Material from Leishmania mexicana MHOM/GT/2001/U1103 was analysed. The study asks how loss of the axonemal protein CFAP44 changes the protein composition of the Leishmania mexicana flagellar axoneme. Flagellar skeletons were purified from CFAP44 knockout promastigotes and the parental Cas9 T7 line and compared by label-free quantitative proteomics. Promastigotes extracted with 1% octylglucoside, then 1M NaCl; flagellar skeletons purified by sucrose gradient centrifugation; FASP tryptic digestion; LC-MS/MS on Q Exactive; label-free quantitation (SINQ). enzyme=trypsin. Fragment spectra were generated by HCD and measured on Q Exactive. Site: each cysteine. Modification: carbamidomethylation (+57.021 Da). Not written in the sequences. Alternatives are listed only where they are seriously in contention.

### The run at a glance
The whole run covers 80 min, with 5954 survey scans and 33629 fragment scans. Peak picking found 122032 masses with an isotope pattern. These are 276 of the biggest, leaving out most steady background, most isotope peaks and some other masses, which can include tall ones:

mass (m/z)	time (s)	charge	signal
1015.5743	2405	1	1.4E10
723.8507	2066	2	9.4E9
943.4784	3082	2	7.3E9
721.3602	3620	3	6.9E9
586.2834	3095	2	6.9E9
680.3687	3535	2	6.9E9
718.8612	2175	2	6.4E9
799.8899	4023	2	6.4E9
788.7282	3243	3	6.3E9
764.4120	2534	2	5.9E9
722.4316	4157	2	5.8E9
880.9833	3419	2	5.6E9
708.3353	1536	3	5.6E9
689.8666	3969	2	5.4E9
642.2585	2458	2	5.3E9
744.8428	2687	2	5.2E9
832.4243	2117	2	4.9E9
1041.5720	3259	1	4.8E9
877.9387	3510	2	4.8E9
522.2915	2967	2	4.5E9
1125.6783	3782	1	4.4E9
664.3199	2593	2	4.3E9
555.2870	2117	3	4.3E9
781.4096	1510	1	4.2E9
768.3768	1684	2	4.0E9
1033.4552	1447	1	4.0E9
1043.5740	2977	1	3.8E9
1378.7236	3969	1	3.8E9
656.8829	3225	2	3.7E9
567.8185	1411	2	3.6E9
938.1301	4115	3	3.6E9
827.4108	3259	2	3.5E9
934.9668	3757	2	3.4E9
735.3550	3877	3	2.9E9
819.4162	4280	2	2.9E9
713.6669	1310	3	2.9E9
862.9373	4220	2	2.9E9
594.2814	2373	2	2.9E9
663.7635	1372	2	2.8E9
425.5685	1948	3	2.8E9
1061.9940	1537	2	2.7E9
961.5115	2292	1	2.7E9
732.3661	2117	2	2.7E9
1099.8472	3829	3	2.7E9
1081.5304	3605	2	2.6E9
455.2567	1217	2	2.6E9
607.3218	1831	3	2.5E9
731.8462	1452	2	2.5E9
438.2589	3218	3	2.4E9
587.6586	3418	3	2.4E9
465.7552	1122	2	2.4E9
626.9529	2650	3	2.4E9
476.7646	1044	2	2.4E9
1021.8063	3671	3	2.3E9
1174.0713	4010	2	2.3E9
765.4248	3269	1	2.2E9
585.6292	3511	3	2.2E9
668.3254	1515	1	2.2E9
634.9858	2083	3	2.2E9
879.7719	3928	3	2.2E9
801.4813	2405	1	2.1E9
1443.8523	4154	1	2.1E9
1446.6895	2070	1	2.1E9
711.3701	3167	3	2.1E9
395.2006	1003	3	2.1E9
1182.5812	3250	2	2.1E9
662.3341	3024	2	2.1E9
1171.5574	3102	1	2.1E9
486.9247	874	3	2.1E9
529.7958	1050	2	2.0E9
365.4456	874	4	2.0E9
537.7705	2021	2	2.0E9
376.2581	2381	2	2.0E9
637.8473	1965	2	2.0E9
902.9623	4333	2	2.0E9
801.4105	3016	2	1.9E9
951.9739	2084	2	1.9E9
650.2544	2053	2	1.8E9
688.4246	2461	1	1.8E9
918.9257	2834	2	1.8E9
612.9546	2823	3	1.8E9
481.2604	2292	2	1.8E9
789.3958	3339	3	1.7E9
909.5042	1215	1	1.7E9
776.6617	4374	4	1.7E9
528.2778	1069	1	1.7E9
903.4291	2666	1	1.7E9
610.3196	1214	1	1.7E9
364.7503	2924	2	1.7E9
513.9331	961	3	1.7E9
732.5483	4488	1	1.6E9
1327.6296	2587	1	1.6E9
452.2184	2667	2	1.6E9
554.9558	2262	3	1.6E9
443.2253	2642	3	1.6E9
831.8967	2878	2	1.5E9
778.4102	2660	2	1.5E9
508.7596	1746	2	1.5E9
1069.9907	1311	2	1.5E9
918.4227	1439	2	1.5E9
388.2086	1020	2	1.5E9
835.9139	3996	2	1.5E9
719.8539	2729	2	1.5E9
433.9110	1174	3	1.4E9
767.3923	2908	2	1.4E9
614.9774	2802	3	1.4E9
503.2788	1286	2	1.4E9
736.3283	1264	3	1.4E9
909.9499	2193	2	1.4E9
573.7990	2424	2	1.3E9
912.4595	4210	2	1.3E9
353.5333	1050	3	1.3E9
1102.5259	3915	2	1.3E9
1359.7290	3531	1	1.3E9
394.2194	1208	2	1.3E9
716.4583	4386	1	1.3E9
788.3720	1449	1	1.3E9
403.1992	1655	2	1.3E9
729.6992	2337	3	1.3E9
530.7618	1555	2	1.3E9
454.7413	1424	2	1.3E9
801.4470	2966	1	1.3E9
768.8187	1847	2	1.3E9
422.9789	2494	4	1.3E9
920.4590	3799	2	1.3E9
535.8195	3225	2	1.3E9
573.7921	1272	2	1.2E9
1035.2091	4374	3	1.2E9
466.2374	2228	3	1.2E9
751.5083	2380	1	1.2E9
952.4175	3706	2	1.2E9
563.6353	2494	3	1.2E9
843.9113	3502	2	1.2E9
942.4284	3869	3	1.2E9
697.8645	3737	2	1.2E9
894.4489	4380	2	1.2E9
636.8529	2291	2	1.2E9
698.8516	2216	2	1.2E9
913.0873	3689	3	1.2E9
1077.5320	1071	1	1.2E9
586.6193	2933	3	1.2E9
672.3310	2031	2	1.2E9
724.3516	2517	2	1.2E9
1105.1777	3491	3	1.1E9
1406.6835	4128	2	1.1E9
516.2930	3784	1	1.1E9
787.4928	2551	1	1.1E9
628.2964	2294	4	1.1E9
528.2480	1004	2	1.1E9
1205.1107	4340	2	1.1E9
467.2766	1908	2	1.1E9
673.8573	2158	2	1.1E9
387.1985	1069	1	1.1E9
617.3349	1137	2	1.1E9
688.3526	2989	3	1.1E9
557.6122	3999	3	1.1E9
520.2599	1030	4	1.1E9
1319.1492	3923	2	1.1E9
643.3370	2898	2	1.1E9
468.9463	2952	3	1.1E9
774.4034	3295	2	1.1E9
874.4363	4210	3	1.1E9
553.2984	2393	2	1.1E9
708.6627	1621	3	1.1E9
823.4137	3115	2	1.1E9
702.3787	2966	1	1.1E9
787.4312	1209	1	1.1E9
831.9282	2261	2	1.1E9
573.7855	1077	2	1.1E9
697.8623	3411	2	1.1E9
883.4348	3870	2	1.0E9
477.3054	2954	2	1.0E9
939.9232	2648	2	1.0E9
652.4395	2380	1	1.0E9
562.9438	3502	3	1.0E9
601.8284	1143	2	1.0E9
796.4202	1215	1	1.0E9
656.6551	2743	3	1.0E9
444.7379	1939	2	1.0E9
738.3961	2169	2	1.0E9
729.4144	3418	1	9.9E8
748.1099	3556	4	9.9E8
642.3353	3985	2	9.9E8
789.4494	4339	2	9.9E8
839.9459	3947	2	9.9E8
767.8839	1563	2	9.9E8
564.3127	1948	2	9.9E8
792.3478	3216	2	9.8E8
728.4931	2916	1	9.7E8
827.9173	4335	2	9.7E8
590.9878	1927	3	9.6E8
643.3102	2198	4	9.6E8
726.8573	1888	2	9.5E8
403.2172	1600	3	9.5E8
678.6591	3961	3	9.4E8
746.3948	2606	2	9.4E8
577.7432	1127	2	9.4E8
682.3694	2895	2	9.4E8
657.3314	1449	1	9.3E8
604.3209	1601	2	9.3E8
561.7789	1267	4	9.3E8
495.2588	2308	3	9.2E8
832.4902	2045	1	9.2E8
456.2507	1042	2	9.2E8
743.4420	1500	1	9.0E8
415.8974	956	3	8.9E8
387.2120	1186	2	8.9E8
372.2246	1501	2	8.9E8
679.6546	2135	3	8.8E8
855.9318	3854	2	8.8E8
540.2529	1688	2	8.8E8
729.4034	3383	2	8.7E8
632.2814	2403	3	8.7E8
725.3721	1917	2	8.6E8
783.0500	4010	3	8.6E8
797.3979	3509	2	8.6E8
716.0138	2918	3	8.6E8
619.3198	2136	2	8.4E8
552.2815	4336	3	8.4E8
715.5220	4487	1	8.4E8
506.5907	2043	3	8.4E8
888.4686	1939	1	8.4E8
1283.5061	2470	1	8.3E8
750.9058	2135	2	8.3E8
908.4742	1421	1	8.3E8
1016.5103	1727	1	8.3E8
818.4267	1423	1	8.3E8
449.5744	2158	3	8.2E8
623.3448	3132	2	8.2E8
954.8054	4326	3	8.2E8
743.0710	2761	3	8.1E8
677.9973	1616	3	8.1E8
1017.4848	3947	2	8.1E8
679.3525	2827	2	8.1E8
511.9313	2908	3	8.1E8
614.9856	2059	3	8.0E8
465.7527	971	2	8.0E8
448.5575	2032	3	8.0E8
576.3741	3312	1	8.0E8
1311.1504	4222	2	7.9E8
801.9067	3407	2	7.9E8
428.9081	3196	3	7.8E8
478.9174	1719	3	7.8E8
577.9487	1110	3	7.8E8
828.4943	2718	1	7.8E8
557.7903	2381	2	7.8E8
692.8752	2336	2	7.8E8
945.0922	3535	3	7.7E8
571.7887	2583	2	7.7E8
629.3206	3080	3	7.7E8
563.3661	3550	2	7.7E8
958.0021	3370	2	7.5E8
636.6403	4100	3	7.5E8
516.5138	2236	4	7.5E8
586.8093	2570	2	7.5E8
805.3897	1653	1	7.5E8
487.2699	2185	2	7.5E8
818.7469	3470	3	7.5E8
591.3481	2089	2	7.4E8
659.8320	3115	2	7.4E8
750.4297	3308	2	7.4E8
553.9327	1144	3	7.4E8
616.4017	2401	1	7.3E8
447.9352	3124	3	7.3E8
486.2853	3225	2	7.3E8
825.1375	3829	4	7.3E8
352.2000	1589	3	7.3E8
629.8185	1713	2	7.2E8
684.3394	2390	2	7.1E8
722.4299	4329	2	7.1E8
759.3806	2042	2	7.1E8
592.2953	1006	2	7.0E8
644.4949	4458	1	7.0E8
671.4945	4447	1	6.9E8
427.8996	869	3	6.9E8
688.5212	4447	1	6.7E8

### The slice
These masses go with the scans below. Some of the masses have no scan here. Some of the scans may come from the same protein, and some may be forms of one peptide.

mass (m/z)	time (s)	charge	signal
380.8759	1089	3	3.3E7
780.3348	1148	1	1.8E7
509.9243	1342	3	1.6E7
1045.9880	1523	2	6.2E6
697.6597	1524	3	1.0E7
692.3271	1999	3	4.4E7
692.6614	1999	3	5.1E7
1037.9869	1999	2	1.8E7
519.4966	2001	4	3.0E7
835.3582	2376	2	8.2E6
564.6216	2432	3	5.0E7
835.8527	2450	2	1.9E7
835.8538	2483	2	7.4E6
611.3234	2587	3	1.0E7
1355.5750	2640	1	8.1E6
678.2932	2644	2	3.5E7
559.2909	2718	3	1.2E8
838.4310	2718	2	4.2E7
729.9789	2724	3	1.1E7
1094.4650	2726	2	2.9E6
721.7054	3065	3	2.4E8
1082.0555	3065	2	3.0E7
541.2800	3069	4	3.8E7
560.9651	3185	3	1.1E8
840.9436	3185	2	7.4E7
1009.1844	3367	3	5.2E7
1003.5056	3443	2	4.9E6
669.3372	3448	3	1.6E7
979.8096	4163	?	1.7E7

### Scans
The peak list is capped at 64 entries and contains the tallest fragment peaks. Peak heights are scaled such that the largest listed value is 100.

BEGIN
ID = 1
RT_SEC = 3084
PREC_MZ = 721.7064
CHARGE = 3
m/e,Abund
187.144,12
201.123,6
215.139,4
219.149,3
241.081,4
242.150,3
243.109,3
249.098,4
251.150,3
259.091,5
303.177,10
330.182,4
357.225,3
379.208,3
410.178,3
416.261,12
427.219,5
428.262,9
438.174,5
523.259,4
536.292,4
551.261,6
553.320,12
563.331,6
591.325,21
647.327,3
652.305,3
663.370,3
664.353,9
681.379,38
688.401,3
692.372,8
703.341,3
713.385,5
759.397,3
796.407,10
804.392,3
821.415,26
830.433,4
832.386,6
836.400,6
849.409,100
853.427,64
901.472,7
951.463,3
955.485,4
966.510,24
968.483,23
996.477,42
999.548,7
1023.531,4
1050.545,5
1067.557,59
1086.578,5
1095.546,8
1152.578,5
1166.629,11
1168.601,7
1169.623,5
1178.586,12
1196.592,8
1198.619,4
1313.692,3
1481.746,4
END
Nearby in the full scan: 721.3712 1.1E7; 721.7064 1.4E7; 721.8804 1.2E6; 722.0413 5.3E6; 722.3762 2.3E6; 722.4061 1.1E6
Fragment matches:
- 187.144: internal TI-28
- 201.123: internal VT
- 215.139: internal TI
- 241.081: internal EE-18
- 242.150: internal LQ
- 251.150: internal HL
- 259.091: internal EE
- 303.177: y2
- 357.225: b3
- 379.208: internal QHL
- 416.261: y3
- 427.219: y7(2+)
- 428.262: b4
- 438.174: internal GDQH
- 536.292: y4-17
- 553.320: y4
- 563.331: a5
- 591.325: b5
- 664.353: y5-17
- 681.379: y5
- 703.341: b6-17
- 796.407: y6
- 821.415: a7
- 832.386: b7-17
- 836.400: y7-17
- 849.409: b7
- 853.427: y7
- 966.510: y8
- 968.483: a8
- 996.477: b8
- 1067.557: y9
- 1095.546: b9
- 1166.629: y10
- 1168.601: a10
- 1178.586: b10-18
- 1196.592: b10
- 1313.692: y11
Plausible peptides:
1. RVTAYEEFVTIGDQHLQR via the M+1 peak: 99%
Protein: Paraflagellar rod component (LMXM_09_1320, E9AMY4)

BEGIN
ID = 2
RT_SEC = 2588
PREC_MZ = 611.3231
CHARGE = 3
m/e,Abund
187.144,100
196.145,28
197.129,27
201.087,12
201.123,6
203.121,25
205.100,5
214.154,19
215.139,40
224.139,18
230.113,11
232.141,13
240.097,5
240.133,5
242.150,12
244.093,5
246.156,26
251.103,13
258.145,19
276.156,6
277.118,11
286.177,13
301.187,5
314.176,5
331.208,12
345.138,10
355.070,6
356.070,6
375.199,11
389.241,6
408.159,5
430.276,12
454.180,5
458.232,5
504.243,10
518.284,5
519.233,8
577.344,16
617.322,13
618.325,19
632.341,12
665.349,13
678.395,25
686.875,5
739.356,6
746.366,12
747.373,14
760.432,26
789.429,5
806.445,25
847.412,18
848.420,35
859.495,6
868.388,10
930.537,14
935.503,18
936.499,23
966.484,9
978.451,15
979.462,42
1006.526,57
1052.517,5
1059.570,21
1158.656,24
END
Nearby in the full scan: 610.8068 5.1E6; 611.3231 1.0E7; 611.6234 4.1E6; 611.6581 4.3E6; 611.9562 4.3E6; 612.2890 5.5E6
Fragment matches:
- 203.121: a2
- 632.341: y5
- 665.349: b12(2+)
- 686.875: y12(2+)
- 760.432: y6
- 859.495: y7
- 930.537: y8
- 1059.570: y9
- 1158.656: y10
Plausible peptides:
1. VMTQDVVEAVKEEAKR: 90%
Protein: Paraflagellar rod component (LMXM_09_1320, E9AMY4)
Looks chimeric with: TLAEQTFVVGR/2 at m/z 610.84, with b2 215.139, y2 232.141, b3 286.177, y3 331.208, y4 430.276, y5 577.344, y6 678.395, y9 1006.526

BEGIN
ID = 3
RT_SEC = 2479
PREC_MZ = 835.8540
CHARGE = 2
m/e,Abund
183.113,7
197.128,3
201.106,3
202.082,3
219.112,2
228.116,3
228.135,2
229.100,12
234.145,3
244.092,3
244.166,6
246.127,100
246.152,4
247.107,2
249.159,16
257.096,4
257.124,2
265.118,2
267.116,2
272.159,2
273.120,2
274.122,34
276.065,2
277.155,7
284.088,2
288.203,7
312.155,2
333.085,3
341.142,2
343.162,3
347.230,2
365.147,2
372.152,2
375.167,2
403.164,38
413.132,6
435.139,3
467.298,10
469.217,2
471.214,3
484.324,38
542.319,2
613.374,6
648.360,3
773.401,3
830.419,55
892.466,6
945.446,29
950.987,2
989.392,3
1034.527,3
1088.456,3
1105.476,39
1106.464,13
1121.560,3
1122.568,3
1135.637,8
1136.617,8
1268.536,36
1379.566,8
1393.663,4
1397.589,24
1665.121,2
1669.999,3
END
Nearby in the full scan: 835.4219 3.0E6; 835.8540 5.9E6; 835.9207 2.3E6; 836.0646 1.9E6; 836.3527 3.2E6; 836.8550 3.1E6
Fragment matches:
- 197.128: internal PV
- 246.127: a2
- 274.122: b2
- 276.065: internal CN(deam)
- 288.203: y2
- 333.085: internal CN(deam)G
- 375.167: a3
- 403.164: b3
- 467.298: y4-17
- 484.324: y4
- 773.401: y6
- 830.419: y7
- 945.446: y8
- 1088.456: y9-17
- 1105.476: y9
- 1268.536: y10
- 1379.566: y11-18
- 1397.589: y11
Plausible peptides:
1. CLEYCN(deam)GCEPVIR: 99%
Protein: Paraflagellar rod component (LMXM_09_1320, E9AMY4)

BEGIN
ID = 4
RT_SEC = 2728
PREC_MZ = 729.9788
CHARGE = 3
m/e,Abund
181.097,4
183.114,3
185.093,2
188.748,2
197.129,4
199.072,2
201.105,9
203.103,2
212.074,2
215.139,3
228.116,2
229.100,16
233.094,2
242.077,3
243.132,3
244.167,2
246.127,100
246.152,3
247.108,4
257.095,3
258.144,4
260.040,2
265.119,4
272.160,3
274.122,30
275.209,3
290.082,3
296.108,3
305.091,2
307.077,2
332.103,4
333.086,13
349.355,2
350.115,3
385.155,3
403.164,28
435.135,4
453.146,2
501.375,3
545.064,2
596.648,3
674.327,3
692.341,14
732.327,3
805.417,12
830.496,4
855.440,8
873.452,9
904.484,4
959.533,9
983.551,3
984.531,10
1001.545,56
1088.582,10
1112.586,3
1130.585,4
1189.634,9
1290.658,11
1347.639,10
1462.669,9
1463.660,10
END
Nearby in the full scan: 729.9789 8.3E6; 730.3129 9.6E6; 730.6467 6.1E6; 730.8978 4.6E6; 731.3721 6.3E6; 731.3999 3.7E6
Against scan 3, this peptide measures about 517.22 Da heavier. Shared peaks include that scan's b2 and b3. Moved by the same mass: scan 3's y2 to 805.417 (y6 here), y4 to 1001.545 (y8 here), y7 to 1347.639 (y11 here), y8 to 1462.669 (y12 here).
Fragment matches:
- 197.129: internal PV
- 215.139: internal LE-28
- 243.132: internal LE
- 246.127: a2
- 258.144: y2-18
- 274.122: b2
- 290.082: internal CE
- 333.086: internal CN(deam)G
- 385.155: b3-18
- 403.164: b3
- 435.135: internal EYC-18
- 453.146: internal EYC
- 674.327: y11(2+)
- 692.341: y5
- 805.417: y6
- 904.484: y7
- 984.531: y8-17
- 1001.545: y8
- 1112.586: y9-18
- 1130.585: y9
- 1347.639: y11
- 1462.669: y12
- 1463.660: y12 isotope
Plausible peptides:
1. CLEYCN(deam)GCEPVIREMEK: 90%
Protein: Paraflagellar rod component (LMXM_09_1320, E9AMY4)

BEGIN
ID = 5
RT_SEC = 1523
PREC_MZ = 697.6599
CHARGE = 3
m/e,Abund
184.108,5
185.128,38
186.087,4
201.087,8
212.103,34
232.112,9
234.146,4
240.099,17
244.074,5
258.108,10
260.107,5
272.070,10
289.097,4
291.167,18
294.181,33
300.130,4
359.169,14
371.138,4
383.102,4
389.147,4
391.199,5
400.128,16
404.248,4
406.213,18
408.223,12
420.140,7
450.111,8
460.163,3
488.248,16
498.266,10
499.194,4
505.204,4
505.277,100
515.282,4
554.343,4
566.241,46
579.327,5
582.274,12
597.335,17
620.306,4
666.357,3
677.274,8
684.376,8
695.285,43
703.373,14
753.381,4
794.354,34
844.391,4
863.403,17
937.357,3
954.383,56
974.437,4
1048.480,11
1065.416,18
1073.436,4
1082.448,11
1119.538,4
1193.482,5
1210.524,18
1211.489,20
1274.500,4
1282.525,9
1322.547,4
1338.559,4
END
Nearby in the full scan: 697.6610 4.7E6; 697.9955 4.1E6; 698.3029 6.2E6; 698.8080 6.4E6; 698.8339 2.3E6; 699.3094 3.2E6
Fragment matches:
- 185.128: b2
- 294.181: y2
- 359.169: internal RDS
- 391.199: y3-17
- 408.223: y3
- 488.248: y4-17
- 505.277: y4
- 620.306: y5
Plausible peptides:
1. LAQHNRDSSM(ox)DSLDPNFK: 90%
Protein: Paraflagellar rod component (LMXM_09_1320, E9AMY4)
Looks chimeric with: LAEQCVECCVK/2 at m/z 698.31, with y3 406.213, y4 566.241, y5 695.285, y6 794.354, y7 954.383, y8 1082.448, y9 1211.489, y10 1282.525

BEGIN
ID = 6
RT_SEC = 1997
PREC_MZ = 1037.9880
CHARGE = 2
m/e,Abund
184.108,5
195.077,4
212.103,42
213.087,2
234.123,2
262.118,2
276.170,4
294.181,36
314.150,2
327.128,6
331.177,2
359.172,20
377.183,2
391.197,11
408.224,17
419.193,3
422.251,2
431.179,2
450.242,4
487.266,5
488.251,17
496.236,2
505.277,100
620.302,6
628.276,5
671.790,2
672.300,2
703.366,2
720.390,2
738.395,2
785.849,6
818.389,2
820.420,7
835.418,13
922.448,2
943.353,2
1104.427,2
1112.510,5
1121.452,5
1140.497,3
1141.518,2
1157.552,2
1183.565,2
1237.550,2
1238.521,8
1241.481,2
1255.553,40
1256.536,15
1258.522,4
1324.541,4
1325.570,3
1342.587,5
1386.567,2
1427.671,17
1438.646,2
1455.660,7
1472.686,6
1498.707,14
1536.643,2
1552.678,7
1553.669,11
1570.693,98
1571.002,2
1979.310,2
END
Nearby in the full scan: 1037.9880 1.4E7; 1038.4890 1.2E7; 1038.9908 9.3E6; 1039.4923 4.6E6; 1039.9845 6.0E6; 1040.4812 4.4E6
Compared with scan 5, this peptide measures about 16.00 Da lighter. Recurring here: that scan's y2, y3, y4 and y5.
Fragment matches:
- 184.108: internal PN-28
- 212.103: internal PN
- 213.087: internal DP
- 234.123: internal NF-28
- 262.118: internal NF
- 276.170: y2-18
- 294.181: y2
- 327.128: internal DPN
- 359.172: internal PNF
- 391.197: y3-17
- 408.224: y3
- 422.251: a4
- 431.179: internal DSLD
- 450.242: b4
- 487.266: y4-18
- 488.251: y4-17
- 496.236: b9-18(2+)
- 505.277: y4
- 620.302: y5
- 628.276: b11(2+)
- 671.790: b12(2+)
- 703.366: b6-17
- 720.390: b6
- 785.849: b14(2+)
- 818.389: b7-17
- 820.420: y7
- 835.418: b7
- 922.448: b8
- 1237.550: b11-18
- 1238.521: b11-17
- 1255.553: b11
- 1342.587: b12
- 1427.671: a13
- 1438.646: b13-17
- 1455.660: b13
- 1552.678: b14-18
- 1553.669: b14-17
- 1570.693: b14
Plausible peptides:
1. LAQHNRDSSMDSLDPNFK: 99%
Protein: Paraflagellar rod component (LMXM_09_1320, E9AMY4)

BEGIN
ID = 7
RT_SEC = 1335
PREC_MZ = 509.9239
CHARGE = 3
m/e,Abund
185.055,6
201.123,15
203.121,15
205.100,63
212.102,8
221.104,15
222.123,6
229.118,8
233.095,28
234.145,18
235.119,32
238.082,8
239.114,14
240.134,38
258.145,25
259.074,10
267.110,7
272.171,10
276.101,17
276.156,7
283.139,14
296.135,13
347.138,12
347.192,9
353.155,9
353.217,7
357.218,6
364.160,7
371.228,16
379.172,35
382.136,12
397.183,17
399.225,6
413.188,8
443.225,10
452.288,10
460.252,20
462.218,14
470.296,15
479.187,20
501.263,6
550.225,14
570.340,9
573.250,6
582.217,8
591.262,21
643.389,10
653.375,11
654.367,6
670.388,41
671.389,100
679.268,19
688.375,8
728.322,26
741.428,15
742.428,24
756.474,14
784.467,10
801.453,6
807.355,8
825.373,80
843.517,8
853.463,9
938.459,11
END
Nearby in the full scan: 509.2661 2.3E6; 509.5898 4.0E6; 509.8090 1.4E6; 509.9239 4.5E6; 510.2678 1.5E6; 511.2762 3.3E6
Fragment matches:
- 205.100: a2
- 233.095: b2
- 258.145: y2-18
- 276.156: y2
- 296.135: y5(2+)
- 347.192: y3
- 353.217: internal EKL-18
- 364.160: internal PHE
- 371.228: internal EKL
- 382.136: internal HED
- 413.188: y7(2+)
- 462.218: y4
- 470.296: internal VEKL
- 479.187: internal PHED
- 550.225: internal PHEDA
- 573.250: y5-18
- 591.262: y5
- 679.268: internal PHEDAE
- 728.322: y6
- 807.355: y7-18
- 825.373: y7
- 938.459: y8
Plausible peptides:
1. TMVEKLPHEDAEK via the M+1 peak: 99%
Protein: Paraflagellar rod component (LMXM_09_1320, E9AMY4)

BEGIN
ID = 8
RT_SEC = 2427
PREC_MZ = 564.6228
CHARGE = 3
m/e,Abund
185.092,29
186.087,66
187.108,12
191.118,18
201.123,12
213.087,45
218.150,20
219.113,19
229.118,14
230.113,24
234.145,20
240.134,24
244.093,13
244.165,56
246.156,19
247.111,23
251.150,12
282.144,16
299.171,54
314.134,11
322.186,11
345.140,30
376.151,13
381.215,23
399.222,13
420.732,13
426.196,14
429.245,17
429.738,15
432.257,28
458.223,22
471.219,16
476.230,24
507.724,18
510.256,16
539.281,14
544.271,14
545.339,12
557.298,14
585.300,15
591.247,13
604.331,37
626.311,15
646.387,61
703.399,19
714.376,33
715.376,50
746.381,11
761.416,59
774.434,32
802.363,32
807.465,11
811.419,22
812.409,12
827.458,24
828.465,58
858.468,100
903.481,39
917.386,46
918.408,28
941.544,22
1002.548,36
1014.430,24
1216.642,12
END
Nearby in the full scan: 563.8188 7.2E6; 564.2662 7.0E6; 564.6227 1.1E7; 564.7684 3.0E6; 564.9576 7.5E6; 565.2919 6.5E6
Fragment matches:
- 201.123: y2-17
- 218.150: y2
- 219.113: a2
- 247.111: b2
- 345.140: internal TQD
- 399.222: internal VVEA
- 458.223: y4-18
- 476.230: y4
- 591.247: b5
- 604.331: y5
- 626.311: b6-64
- 703.399: y6
- 714.376: y13-18(2+)
- 774.434: y7
- 903.481: y8
- 1002.548: y9
- 1216.642: b11
Plausible peptides:
1. VM(ox)TQDVVEAVKEEAK: 99%
Protein: Paraflagellar rod component (LMXM_09_1320, E9AMY4)

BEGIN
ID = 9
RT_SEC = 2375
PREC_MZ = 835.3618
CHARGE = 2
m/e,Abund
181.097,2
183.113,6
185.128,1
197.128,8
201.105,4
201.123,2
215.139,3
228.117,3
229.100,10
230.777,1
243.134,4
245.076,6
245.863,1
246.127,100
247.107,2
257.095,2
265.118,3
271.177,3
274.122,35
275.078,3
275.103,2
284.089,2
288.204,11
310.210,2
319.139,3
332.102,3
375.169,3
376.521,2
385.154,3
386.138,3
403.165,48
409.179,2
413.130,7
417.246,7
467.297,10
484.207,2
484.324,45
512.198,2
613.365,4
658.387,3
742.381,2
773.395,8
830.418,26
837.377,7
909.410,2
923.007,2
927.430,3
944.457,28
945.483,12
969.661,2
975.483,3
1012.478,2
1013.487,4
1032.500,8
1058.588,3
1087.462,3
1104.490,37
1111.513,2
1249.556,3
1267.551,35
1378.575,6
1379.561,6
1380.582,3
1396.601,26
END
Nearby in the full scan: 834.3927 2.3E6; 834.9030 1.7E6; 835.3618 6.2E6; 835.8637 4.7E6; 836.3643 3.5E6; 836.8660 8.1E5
Against scan 3, this peptide measures about 0.98 Da lighter. Recurring here: that scan's b2, b3, y2, y4, y6 and y7. Moved by the same mass: scan 3's y8 to 944.457, y9 to 1104.490, y10 to 1267.551, y11 to 1396.601.
Fragment matches:
- 197.128: internal PV
- 215.139: internal LE-28
- 243.134: internal LE
- 246.127: a2
- 271.177: y2-17
- 274.122: b2
- 288.204: y2
- 310.210: internal PVI
- 332.102: internal CNG
- 375.169: a3
- 385.154: b3-18
- 403.165: b3
- 467.297: y4-17
- 484.324: y4
- 613.365: y5
- 773.395: y6
- 830.418: y7
- 927.430: y8-17
- 944.457: y8
- 1087.462: y9-17
- 1104.490: y9
- 1249.556: y10-18
- 1267.551: y10
- 1378.575: y11-18
- 1379.561: y11-17
- 1396.601: y11
Plausible peptides:
1. CLEYCNGCEPVIR: 99%
Protein: Paraflagellar rod component (LMXM_09_1320, E9AMY4)

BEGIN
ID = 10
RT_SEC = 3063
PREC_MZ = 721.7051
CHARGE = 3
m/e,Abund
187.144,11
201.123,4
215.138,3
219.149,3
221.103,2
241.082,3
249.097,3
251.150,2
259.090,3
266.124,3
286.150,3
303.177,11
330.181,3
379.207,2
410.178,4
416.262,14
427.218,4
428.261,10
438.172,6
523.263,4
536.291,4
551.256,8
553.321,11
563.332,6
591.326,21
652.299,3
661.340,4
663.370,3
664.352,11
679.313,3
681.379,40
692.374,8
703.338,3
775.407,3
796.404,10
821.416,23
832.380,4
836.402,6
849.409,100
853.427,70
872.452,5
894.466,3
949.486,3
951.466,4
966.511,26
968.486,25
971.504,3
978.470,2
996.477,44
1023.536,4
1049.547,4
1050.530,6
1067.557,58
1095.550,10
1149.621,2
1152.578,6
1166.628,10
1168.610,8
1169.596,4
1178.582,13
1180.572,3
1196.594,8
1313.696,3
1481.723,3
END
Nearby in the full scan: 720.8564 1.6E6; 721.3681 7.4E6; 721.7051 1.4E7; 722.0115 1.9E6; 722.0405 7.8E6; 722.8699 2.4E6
Fragment matches:
- 187.144: internal TI-28
- 201.123: internal VT
- 215.138: internal TI
- 241.082: internal EE-18
- 251.150: internal HL
- 259.090: internal EE
- 266.124: internal QH
- 286.150: y2-17
- 303.177: y2
- 379.207: internal QHL
- 416.262: y3
- 427.218: y7(2+)
- 428.261: b4
- 438.172: internal GDQH
- 536.291: y4-17
- 553.321: y4
- 563.332: a5
- 591.326: b5
- 664.352: y5-17
- 681.379: y5
- 703.338: b6-17
- 796.404: y6
- 821.416: a7
- 832.380: b7-17
- 836.402: y7-17
- 849.409: b7
- 853.427: y7
- 949.486: y8-17
- 966.511: y8
- 968.486: a8
- 978.470: b8-18
- 996.477: b8
- 1049.547: y9-18
- 1050.530: y9-17
- 1067.557: y9
- 1095.550: b9
- 1166.628: y10
- 1178.582: b10-18
- 1196.594: b10
- 1313.696: y11
- 1481.723: b13
Plausible peptides:
1. RVTAYEEFVTIGDQHLQR via the M+1 peak: 99%
Protein: Paraflagellar rod component (LMXM_09_1320, E9AMY4)

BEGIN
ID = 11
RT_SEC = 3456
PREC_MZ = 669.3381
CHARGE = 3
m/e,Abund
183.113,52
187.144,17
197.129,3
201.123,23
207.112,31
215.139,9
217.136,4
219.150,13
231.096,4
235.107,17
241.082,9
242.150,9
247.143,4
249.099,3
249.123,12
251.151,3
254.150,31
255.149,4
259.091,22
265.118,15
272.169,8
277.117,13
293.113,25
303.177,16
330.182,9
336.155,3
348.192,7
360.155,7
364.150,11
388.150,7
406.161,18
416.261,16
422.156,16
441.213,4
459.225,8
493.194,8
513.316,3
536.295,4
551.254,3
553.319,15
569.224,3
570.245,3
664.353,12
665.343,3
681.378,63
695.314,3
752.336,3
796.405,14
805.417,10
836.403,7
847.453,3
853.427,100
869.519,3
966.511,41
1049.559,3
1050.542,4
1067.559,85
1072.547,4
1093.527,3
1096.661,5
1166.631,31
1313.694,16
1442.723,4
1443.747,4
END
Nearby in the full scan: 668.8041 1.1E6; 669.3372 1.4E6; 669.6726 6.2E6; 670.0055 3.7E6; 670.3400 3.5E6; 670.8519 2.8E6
Fragment matches:
- 183.113: b2-18
- 187.144: internal TI-28
- 197.129: internal TI-18
- 201.123: b2
- 207.112: internal AY-28
- 215.139: internal TI
- 219.150: internal FV-28
- 231.096: internal EE-28
- 235.107: internal AY
- 241.082: internal EE-18
- 242.150: internal LQ
- 247.143: internal FV
- 249.123: internal EF-28
- 251.151: internal HL
- 254.150: b3-18
- 259.091: internal EE
- 265.118: internal YE-28
- 277.117: internal EF
- 293.113: internal YE
- 303.177: y2
- 330.182: internal FVT-18
- 336.155: internal TAY
- 348.192: internal FVT
- 364.150: internal AYE
- 388.150: internal EEF-18
- 406.161: internal EEF
- 416.261: y3
- 422.156: internal YEE
- 493.194: internal AYEE
- 536.295: y4-17
- 553.319: y4
- 569.224: internal YEEF
- 664.353: y5-17
- 681.378: y5
- 796.405: y6
- 836.403: y7-17
- 853.427: y7
- 966.511: y8
- 1067.559: y9
- 1166.631: y10
- 1313.694: y11
Plausible peptides:
1. VTAYEEFVTIGDQHLQR: 99%
Protein: Paraflagellar rod component (LMXM_09_1320, E9AMY4)

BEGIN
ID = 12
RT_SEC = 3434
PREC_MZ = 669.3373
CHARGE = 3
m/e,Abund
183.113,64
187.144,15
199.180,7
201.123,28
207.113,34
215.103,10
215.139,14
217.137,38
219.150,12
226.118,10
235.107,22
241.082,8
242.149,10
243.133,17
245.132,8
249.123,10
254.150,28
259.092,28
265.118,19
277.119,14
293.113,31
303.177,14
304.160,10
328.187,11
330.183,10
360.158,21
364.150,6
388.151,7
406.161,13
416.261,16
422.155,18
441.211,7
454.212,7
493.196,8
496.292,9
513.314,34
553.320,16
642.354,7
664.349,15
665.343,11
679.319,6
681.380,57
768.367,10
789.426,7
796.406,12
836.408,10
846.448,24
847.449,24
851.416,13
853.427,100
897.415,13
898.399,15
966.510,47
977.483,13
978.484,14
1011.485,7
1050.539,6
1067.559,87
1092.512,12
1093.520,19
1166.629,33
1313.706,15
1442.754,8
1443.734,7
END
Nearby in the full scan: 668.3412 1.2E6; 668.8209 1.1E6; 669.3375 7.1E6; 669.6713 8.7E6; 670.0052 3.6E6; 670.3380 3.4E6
Same precursor as scan 11 and at about the same time. Recurring here: scan 11's y4, y5, y6, y7, y8, y9, y10 and y11.
Fragment matches:
- 183.113: b2-18
- 187.144: internal TI-28
- 201.123: b2
- 207.113: internal AY-28
- 215.139: internal TI
- 235.107: internal AY
- 241.082: internal EE-18
- 242.149: internal LQ
- 249.123: internal EF-28
- 254.150: b3-18
- 259.092: internal EE
- 265.118: internal YE-28
- 277.119: internal EF
- 293.113: internal YE
- 303.177: y2
- 364.150: internal AYE
- 388.151: internal EEF-18
- 406.161: internal EEF
- 416.261: y3
- 422.155: internal YEE
- 493.196: internal AYEE
- 553.320: y4
- 664.349: y5-17
- 681.380: y5
- 796.406: y6
- 836.408: y7-17
- 853.427: y7
- 966.510: y8
- 1050.539: y9-17
- 1067.559: y9
- 1166.629: y10
- 1313.706: y11
Plausible peptides:
1. VTAYEEFVTIGDQHLQR: 99%
Protein: Paraflagellar rod component (LMXM_09_1320, E9AMY4)

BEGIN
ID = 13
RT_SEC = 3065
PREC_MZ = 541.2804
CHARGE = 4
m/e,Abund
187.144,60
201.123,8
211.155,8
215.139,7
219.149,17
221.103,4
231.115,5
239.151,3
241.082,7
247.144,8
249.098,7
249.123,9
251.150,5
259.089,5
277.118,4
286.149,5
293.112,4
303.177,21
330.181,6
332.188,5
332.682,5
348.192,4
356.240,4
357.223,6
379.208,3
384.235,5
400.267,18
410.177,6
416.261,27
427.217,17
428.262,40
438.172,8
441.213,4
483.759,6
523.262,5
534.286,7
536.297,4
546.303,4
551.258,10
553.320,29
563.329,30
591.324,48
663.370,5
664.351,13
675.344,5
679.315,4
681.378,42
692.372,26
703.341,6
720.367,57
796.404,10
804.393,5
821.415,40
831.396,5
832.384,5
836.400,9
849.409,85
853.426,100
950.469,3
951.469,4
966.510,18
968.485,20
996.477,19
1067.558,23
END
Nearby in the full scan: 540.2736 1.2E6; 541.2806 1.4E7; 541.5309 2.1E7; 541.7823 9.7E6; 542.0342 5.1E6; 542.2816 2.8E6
Relative to scan 11, the neutral mass is about 156.10 Da heavier. Shared peaks include scan 11's y2, y3, y4, y5, y6, y7, y8 and y9. Moved by the same mass: that scan's b2 to 357.223 (b3 here).
Fragment matches:
- 187.144: internal TI-28
- 201.123: internal VT
- 215.139: internal TI
- 219.149: internal FV-28
- 239.151: b2-17
- 247.144: internal FV
- 249.123: internal EF-28
- 251.150: internal HL
- 277.118: internal EF
- 286.149: y2-17
- 293.112: internal YE
- 303.177: y2
- 330.181: internal FVT-18
- 332.682: y5-17(2+)
- 348.192: internal FVT
- 357.223: b3
- 379.208: internal QHL
- 400.267: a4
- 416.261: y3
- 427.217: y7(2+)
- 428.262: b4
- 438.172: internal GDQH
- 483.759: y8(2+)
- 534.286: y9(2+)
- 536.297: y4-17
- 553.320: y4
- 563.329: a5
- 591.324: b5
- 664.351: y5-17
- 675.344: b12-17(2+)
- 681.378: y5
- 692.372: a6
- 703.341: b6-17
- 720.367: b6
- 796.404: y6
- 821.415: a7
- 831.396: b7-18
- 832.384: b7-17
- 836.400: y7-17
- 849.409: b7
- 853.426: y7
- 966.510: y8
- 968.485: a8
- 996.477: b8
- 1067.558: y9
Plausible peptides:
1. RVTAYEEFVTIGDQHLQR: 99%
Protein: Paraflagellar rod component (LMXM_09_1320, E9AMY4)

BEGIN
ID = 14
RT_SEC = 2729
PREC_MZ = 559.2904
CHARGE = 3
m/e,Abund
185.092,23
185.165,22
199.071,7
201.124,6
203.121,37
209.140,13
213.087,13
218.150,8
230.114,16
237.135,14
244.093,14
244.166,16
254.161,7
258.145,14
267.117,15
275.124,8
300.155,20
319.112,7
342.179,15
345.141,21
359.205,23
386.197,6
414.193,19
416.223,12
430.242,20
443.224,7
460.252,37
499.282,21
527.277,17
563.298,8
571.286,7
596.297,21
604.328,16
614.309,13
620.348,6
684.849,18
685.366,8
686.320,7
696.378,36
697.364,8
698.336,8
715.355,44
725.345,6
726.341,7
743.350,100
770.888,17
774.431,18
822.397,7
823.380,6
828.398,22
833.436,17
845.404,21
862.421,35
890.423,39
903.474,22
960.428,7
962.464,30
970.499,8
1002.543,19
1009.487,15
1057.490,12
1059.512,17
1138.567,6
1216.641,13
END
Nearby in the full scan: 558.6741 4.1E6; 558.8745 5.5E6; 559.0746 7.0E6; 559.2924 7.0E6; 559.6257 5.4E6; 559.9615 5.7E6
Relative to scan 8, this peptide measures about 16.00 Da lighter. The peaks in common include scan 8's y2, y5, y7, y8 and y9.
Fragment matches:
- 201.124: y2-17
- 203.121: a2
- 218.150: y2
- 604.328: y5
- 774.431: y7
- 903.474: y8
- 1002.543: y9
- 1216.641: y11
Plausible peptides:
1. VMTQDVVEAVKEEAK: 90%
Protein: Paraflagellar rod component (LMXM_09_1320, E9AMY4)

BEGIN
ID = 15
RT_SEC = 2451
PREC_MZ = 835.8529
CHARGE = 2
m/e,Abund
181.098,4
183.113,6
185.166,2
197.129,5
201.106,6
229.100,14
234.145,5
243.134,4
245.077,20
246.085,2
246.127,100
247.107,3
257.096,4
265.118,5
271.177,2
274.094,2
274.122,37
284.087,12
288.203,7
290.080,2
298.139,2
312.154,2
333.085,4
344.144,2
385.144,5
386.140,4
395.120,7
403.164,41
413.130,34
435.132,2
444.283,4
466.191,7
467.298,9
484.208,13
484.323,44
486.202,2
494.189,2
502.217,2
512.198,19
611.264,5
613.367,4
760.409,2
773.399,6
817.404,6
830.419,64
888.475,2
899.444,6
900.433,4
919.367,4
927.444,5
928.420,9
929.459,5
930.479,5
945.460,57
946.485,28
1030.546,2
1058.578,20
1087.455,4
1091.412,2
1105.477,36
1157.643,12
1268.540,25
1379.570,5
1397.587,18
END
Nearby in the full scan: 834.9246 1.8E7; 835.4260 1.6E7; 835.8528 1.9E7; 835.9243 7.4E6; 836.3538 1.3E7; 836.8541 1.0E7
The same precursor as scan 3 and at about the same time. The peaks in common include that scan's b3, y2, y4, y6, y7, y9, y10 and y11.
Fragment matches:
- 197.129: internal PV
- 243.134: internal LE
- 246.127: a2
- 271.177: y2-17
- 274.122: b2
- 288.203: y2
- 290.080: internal CE
- 333.085: internal CN(deam)G
- 403.164: b3
- 467.298: y4-17
- 484.323: y4
- 486.202: internal CEPV
- 613.367: y5
- 773.399: y6
- 830.419: y7
- 927.444: y8-18
- 928.420: y8-17
- 1105.477: y9
- 1268.540: y10
- 1379.570: y11-18
- 1397.587: y11
Plausible peptides:
1. CLEYCN(deam)GCEPVIR: 99%
Protein: Paraflagellar rod component (LMXM_09_1320, E9AMY4)

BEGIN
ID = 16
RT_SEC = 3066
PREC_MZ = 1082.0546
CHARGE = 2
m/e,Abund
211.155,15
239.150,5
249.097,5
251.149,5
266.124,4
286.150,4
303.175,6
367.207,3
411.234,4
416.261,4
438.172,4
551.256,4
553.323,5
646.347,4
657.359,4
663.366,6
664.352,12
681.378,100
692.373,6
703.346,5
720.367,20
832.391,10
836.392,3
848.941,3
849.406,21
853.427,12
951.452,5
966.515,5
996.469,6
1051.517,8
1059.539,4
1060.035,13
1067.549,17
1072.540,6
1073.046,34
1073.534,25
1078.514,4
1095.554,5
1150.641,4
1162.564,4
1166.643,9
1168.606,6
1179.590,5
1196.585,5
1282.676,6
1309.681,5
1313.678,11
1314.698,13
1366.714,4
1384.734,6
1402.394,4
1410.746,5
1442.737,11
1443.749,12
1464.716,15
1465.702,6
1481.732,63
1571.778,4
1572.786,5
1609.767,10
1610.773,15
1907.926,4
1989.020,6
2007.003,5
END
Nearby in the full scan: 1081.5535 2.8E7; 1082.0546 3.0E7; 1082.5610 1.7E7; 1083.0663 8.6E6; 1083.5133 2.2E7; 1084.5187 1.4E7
Fragment matches:
- 239.150: b2-17
- 251.149: internal HL
- 266.124: internal QH
- 286.150: y2-17
- 303.175: y2
- 411.234: b4-17
- 416.261: y3
- 438.172: internal GDQH
- 553.323: y4
- 646.347: b11-18(2+)
- 657.359: y11(2+)
- 664.352: y5-17
- 681.378: y5
- 692.373: a6
- 703.346: b6-17
- 720.367: b6
- 832.391: b7-17
- 836.392: y7-17
- 849.406: b7
- 853.427: y7
- 966.515: y8
- 996.469: b8
- 1067.549: y9
- 1072.540: p-18(2+)
- 1073.046: p-17(2+)
- 1078.514: b9-17
- 1095.554: b9
- 1166.643: y10
- 1168.606: a10
- 1179.590: b10-17
- 1196.585: b10
- 1309.681: b11
- 1313.678: y11
- 1366.714: b12
- 1442.737: y12
- 1443.749: y12 isotope
- 1464.716: b13-17
- 1481.732: b13
- 1571.778: y13
- 1572.786: y13 isotope
- 1609.767: b14
- 1610.773: b14 isotope
Plausible peptides:
1. RVTAYEEFVTIGDQHLQR via the M+1 peak: 99%
Protein: Paraflagellar rod component (LMXM_09_1320, E9AMY4)

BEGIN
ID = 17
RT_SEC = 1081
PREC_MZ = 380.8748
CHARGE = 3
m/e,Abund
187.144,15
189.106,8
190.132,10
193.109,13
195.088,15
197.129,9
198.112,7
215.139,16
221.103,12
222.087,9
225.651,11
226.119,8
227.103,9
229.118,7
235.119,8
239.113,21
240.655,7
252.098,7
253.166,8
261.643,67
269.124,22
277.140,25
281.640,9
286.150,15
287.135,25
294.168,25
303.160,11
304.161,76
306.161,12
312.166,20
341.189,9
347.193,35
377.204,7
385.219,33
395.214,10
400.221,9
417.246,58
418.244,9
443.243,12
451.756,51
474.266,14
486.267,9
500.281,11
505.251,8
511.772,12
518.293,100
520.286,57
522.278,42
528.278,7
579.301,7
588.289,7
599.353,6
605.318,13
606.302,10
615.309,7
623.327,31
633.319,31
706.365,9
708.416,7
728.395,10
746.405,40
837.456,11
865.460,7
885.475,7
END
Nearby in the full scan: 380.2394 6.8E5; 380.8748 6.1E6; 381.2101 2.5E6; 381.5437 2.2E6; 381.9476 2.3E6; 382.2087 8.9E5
Fragment matches:
- 187.144: internal TL-28
- 189.106: b3-18(2+)
- 197.129: internal TL-18
- 198.112: b3(2+)
- 215.139: internal TL
- 221.103: b2-18
- 229.118: internal LD
- 239.113: b2
- 286.150: y2-18
- 287.135: y2-17
- 294.168: internal HR
- 303.160: b5-18(2+)
- 304.161: y2
- 312.166: b5(2+)
- 347.193: y8(3+)
- 377.204: b3-18
- 385.219: internal RLD
- 395.214: b3
- 400.221: y3-17
- 417.246: y3
- 443.243: y7-17(2+)
- 451.756: y7(2+)
- 486.267: internal RLDT
- 500.281: y4-18
- 511.772: y8-17(2+)
- 518.293: y4
- 520.286: y8(2+)
- 522.278: internal HRLD
- 605.318: b5-18
- 606.302: b5-17
- 615.309: y5-18
- 623.327: b5
- 633.319: y5
- 706.365: b6-18
- 728.395: y6-18
- 746.405: y6
- 837.456: b7
- 885.475: y7-17
Plausible peptides:
1. THRLDTLER: 99%
Protein: Paraflagellar rod component (LMXM_09_1320, E9AMY4)

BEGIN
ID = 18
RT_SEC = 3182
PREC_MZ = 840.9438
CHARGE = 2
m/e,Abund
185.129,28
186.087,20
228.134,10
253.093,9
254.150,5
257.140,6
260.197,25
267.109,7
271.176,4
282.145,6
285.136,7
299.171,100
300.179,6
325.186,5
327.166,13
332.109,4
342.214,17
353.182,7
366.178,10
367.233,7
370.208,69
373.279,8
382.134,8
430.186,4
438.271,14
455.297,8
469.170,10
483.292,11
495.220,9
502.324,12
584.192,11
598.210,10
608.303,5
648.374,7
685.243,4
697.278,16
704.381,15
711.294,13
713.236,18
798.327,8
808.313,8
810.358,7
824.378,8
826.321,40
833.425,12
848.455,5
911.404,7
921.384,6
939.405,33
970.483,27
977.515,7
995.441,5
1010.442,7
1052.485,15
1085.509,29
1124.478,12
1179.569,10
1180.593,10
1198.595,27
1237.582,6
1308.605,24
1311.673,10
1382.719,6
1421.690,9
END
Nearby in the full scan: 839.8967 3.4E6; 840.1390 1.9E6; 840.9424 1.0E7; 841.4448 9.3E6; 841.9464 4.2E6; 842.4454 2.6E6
Fragment matches:
- 185.129: b2
- 186.087: internal NA
- 228.134: internal LN
- 253.093: internal DH
- 260.197: y2
- 267.109: internal HE
- 271.176: a3
- 282.145: b3-17
- 299.171: b3
- 332.109: internal ESD
- 342.214: a4
- 353.182: b4-17
- 366.178: internal IDH
- 370.208: b4
- 373.279: y3
- 382.134: internal DHE
- 455.297: a5
- 469.170: internal DHES
- 483.292: b5
- 495.220: internal IDHE
- 502.324: y4
- 704.381: y6
- 833.425: y7
- 848.455: b8
- 970.483: y8
- 1085.509: y9
- 1179.569: b11
- 1180.593: y10-18
- 1198.595: y10
- 1308.605: b12
- 1311.673: y11
- 1382.719: y12
- 1421.690: b13
Plausible peptides:
1. ALNAIIDHESDELLK: 99%
Protein: Paraflagellar rod component (LMXM_09_1320, E9AMY4)

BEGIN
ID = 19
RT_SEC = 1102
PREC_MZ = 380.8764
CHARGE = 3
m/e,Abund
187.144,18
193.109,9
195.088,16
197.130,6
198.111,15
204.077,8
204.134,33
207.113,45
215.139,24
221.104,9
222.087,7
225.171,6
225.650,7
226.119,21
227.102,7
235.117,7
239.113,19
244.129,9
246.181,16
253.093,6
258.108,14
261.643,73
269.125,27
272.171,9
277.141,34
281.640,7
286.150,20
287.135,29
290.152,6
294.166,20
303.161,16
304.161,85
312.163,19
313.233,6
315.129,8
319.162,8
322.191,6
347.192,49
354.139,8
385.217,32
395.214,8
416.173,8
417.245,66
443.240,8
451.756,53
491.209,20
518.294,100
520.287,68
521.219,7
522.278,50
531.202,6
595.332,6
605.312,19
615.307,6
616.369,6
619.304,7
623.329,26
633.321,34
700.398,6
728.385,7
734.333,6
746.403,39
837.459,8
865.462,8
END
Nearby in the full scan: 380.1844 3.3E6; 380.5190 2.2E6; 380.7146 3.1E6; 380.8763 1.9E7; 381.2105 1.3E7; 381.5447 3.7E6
Same precursor as scan 17 and at about the same time. The peaks in common include that scan's y2, y3, y4, y5, y6, y7(2+), y8(2+) and y8(3+).
Fragment matches:
- 187.144: internal TL-28
- 197.130: internal TL-18
- 198.111: b3(2+)
- 215.139: internal TL
- 221.104: b2-18
- 239.113: b2
- 286.150: y2-18
- 287.135: y2-17
- 294.166: internal HR
- 303.161: b5-18(2+)
- 304.161: y2
- 312.163: b5(2+)
- 347.192: y8(3+)
- 385.217: internal RLD
- 395.214: b3
- 417.245: y3
- 443.240: y7-17(2+)
- 451.756: y7(2+)
- 518.294: y4
- 520.287: y8(2+)
- 522.278: internal HRLD
- 595.332: a5
- 605.312: b5-18
- 615.307: y5-18
- 623.329: b5
- 633.321: y5
- 728.385: y6-18
- 746.403: y6
- 837.459: b7
Plausible peptides:
1. THRLDTLER: 99%
Protein: Paraflagellar rod component (LMXM_09_1320, E9AMY4)

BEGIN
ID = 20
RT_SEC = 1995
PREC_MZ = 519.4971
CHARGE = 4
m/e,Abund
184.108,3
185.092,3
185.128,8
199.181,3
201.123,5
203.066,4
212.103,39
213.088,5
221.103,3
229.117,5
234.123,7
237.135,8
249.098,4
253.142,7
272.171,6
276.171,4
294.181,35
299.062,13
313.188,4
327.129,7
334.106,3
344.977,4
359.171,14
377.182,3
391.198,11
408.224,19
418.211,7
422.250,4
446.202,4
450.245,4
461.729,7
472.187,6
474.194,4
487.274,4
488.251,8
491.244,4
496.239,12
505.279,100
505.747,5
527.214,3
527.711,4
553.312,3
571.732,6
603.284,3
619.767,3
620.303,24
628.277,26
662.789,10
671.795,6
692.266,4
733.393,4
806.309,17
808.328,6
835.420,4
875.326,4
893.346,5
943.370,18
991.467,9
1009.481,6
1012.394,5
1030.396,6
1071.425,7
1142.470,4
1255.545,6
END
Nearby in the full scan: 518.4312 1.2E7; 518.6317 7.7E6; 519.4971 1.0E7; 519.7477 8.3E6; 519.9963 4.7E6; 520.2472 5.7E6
Same neutral mass as scan 6, at another charge and at about the same time. Shared peaks include scan 6's b7, b11, b11(2+), b12(2+), y2, y3, y4 and y5.
Fragment matches:
- 184.108: internal PN-28
- 185.092: internal DP-28
- 185.128: b2
- 201.123: internal SL
- 203.066: internal DS
- 212.103: internal PN
- 213.088: internal DP
- 229.117: internal LD
- 253.142: y4(2+)
- 276.171: y2-18
- 294.181: y2
- 313.188: b3
- 327.129: internal DPN
- 334.106: internal SMD
- 359.171: internal PNF
- 391.198: y3-17
- 408.224: y3
- 418.211: b7(2+)
- 422.250: a4
- 446.202: internal RDSS
- 450.245: b4
- 461.729: b8(2+)
- 488.251: y4-17
- 496.239: b9-18(2+)
- 505.279: y4
- 603.284: y5-17
- 619.767: b11-17(2+)
- 620.303: y5
- 628.277: b11(2+)
- 662.789: b12-18(2+)
- 671.795: b12(2+)
- 733.393: y6
- 835.420: b7
- 991.467: b9-18
- 1009.481: b9
- 1255.545: b11
Plausible peptides:
1. LAQHNRDSSMDSLDPNFK: 99%
Protein: Paraflagellar rod component (LMXM_09_1320, E9AMY4)

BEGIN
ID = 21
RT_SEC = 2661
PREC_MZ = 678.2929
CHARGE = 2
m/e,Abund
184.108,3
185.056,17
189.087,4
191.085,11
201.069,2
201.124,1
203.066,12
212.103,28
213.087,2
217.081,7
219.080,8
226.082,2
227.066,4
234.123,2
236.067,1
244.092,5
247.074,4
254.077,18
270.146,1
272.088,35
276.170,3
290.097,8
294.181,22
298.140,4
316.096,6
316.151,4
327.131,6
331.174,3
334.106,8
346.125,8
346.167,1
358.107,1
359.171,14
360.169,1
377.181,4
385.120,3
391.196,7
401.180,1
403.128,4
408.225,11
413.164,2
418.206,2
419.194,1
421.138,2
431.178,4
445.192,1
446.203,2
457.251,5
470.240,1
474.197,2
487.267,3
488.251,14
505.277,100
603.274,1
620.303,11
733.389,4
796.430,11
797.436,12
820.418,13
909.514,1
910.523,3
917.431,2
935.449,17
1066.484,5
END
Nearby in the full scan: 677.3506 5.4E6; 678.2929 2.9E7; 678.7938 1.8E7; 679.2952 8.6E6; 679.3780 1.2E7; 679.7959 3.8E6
Against scan 20, this peptide measures about 719.39 Da lighter. The peaks in common include scan 20's y2, y3, y4, y5 and y6. Shifted by that mass: scan 20's b9 to 290.097 (b3 here).
Fragment matches:
- 184.108: internal PN-28
- 185.056: b2-18
- 191.085: internal SM-28
- 201.069: internal SM-18
- 201.124: internal SL
- 203.066: b2
- 212.103: internal PN
- 213.087: internal DP
- 219.080: internal SM
- 247.074: internal MD
- 272.088: b3-18
- 276.170: y2-18
- 290.097: b3
- 294.181: y2
- 298.140: internal DSL-18
- 316.096: internal SMD-18
- 316.151: internal DSL
- 327.131: internal DPN
- 334.106: internal SMD
- 359.171: internal PNF
- 391.196: y3-17
- 403.128: b4-18
- 408.225: y3
- 421.138: b4
- 431.178: internal DSLD
- 474.197: internal DPNF
- 487.267: y4-18
- 488.251: y4-17
- 505.277: y4
- 603.274: y5-17
- 620.303: y5
- 733.389: y6
- 820.418: y7
- 917.431: y8-18
- 935.449: y8
- 1066.484: y9
Plausible peptides:
1. DSSMDSLDPNFK: 99%
Protein: Paraflagellar rod component (LMXM_09_1320, E9AMY4)

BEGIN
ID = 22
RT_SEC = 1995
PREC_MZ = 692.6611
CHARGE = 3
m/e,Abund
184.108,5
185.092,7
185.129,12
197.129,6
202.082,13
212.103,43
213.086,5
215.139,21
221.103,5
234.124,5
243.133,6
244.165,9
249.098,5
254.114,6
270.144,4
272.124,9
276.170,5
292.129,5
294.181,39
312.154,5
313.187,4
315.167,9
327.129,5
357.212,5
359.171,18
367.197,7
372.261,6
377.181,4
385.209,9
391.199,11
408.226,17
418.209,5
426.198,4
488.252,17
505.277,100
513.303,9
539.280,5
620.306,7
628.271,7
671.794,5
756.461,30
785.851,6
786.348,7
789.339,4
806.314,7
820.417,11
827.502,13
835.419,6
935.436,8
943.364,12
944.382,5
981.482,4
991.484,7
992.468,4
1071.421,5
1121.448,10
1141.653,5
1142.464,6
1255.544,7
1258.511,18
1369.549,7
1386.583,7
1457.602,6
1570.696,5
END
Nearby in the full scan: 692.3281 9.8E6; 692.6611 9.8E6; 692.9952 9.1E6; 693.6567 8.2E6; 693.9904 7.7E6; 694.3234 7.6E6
Fragment matches:
- 184.108: internal PN-28
- 185.092: internal DP-28
- 185.129: b2
- 212.103: internal PN
- 213.086: internal DP
- 276.170: y2-18
- 294.181: y2
- 313.187: b3
- 327.129: internal DPN
- 359.171: internal PNF
- 367.197: y6(2+)
- 391.199: y3-17
- 408.226: y3
- 418.209: b7(2+)
- 488.252: y4-17
- 505.277: y4
- 620.306: y5
- 628.271: b11(2+)
- 671.794: b12(2+)
- 785.851: b14(2+)
- 786.348: b14(2+) isotope
- 820.417: y7
- 835.419: b7
- 935.436: y8
- 991.484: b9-18
- 992.468: b9-17
- 1255.544: b11
- 1570.696: b14
Plausible peptides:
1. LAQHNRDSSMDSLDPNFK via the M+1 peak: 99%
Protein: Paraflagellar rod component (LMXM_09_1320, E9AMY4)

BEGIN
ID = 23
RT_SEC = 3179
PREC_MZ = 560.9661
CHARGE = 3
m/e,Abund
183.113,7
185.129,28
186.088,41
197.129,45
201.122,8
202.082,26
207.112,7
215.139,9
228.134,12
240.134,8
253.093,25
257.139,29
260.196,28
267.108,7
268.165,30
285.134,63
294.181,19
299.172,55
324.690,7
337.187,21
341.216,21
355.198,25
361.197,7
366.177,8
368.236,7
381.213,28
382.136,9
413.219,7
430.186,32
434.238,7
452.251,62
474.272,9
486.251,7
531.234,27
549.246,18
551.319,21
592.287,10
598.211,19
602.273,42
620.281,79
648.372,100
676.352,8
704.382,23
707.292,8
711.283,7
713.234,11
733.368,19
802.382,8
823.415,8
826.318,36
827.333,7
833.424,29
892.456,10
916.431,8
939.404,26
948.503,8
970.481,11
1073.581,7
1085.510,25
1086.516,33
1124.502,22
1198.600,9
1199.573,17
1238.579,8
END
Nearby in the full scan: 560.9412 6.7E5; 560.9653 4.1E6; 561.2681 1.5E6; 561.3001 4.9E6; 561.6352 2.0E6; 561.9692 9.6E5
The same neutral mass as scan 18, in a different charge state and at about the same time. Shared peaks include that scan's b2, b3, y2, y6, y7, y8, y9 and y10.
Fragment matches:
- 185.129: b2
- 260.196: y2
- 299.172: b3
- 704.382: y6
- 833.424: y7
- 970.481: y8
- 1085.510: y9
- 1086.516: y9 isotope
- 1198.600: y10
Plausible peptides:
1. ALNAIIDHESDELLK: 99%
Protein: Paraflagellar rod component (LMXM_09_1320, E9AMY4)
Looks chimeric with: HFYTAISNVPVASFK/3 at m/z 560.96, with b2 285.134, y2 294.181, y3 381.213, y4 452.251, b4 549.246, y5 551.319, b5 620.281, y6 648.372, b6 733.368

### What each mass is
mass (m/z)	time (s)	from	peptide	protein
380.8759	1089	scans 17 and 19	THRLDTLER	Paraflagellar rod component (E9AMY4)
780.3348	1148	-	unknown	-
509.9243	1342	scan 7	TMVEKLPHEDAEK via the M+1 peak	Paraflagellar rod component (E9AMY4)
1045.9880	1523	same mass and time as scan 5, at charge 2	LAQHNRDSSM(ox)DSLDPNFK	Paraflagellar rod component (E9AMY4)
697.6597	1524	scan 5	LAQHNRDSSM(ox)DSLDPNFK	Paraflagellar rod component (E9AMY4)
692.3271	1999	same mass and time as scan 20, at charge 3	LAQHNRDSSMDSLDPNFK	Paraflagellar rod component (E9AMY4)
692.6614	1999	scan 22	LAQHNRDSSMDSLDPNFK via the M+1 peak	Paraflagellar rod component (E9AMY4)
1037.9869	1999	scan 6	LAQHNRDSSMDSLDPNFK	Paraflagellar rod component (E9AMY4)
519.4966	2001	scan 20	LAQHNRDSSMDSLDPNFK	Paraflagellar rod component (E9AMY4)
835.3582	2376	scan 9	CLEYCNGCEPVIR	Paraflagellar rod component (E9AMY4)
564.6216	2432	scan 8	VM(ox)TQDVVEAVKEEAK	Paraflagellar rod component (E9AMY4)
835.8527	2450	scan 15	CLEYCN(deam)GCEPVIR	Paraflagellar rod component (E9AMY4)
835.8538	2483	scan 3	CLEYCN(deam)GCEPVIR	Paraflagellar rod component (E9AMY4)
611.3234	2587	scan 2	VMTQDVVEAVKEEAKR	Paraflagellar rod component (E9AMY4)
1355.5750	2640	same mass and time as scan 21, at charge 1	DSSMDSLDPNFK	Paraflagellar rod component (E9AMY4)
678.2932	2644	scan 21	DSSMDSLDPNFK	Paraflagellar rod component (E9AMY4)
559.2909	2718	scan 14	VMTQDVVEAVKEEAK	Paraflagellar rod component (E9AMY4)
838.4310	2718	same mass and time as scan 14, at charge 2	VMTQDVVEAVKEEAK	Paraflagellar rod component (E9AMY4)
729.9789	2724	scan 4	CLEYCN(deam)GCEPVIREMEK	Paraflagellar rod component (E9AMY4)
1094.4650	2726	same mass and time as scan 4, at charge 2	CLEYCN(deam)GCEPVIREMEK	Paraflagellar rod component (E9AMY4)
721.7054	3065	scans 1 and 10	RVTAYEEFVTIGDQHLQR via the M+1 peak	Paraflagellar rod component (E9AMY4)
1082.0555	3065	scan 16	RVTAYEEFVTIGDQHLQR via the M+1 peak	Paraflagellar rod component (E9AMY4)
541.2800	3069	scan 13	RVTAYEEFVTIGDQHLQR	Paraflagellar rod component (E9AMY4)
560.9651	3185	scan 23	ALNAIIDHESDELLK	Paraflagellar rod component (E9AMY4)
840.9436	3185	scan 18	ALNAIIDHESDELLK	Paraflagellar rod component (E9AMY4)
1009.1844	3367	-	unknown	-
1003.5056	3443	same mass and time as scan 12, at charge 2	VTAYEEFVTIGDQHLQR	Paraflagellar rod component (E9AMY4)
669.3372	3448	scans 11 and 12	VTAYEEFVTIGDQHLQR	Paraflagellar rod component (E9AMY4)
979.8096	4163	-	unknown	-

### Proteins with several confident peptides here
- Scans 1, 2, 3, 4, 5, 6, 7, 8, 9, 10, 11, 12, 13, 14, 15, 16, 17, 18, 19, 20, 21, 22 and 23: 11 peptides of Paraflagellar rod component (LMXM_09_1320, E9AMY4). These scans cover residues 338-370, 374-390, 394-421, 438-446 and 450-467 of its 605 residues.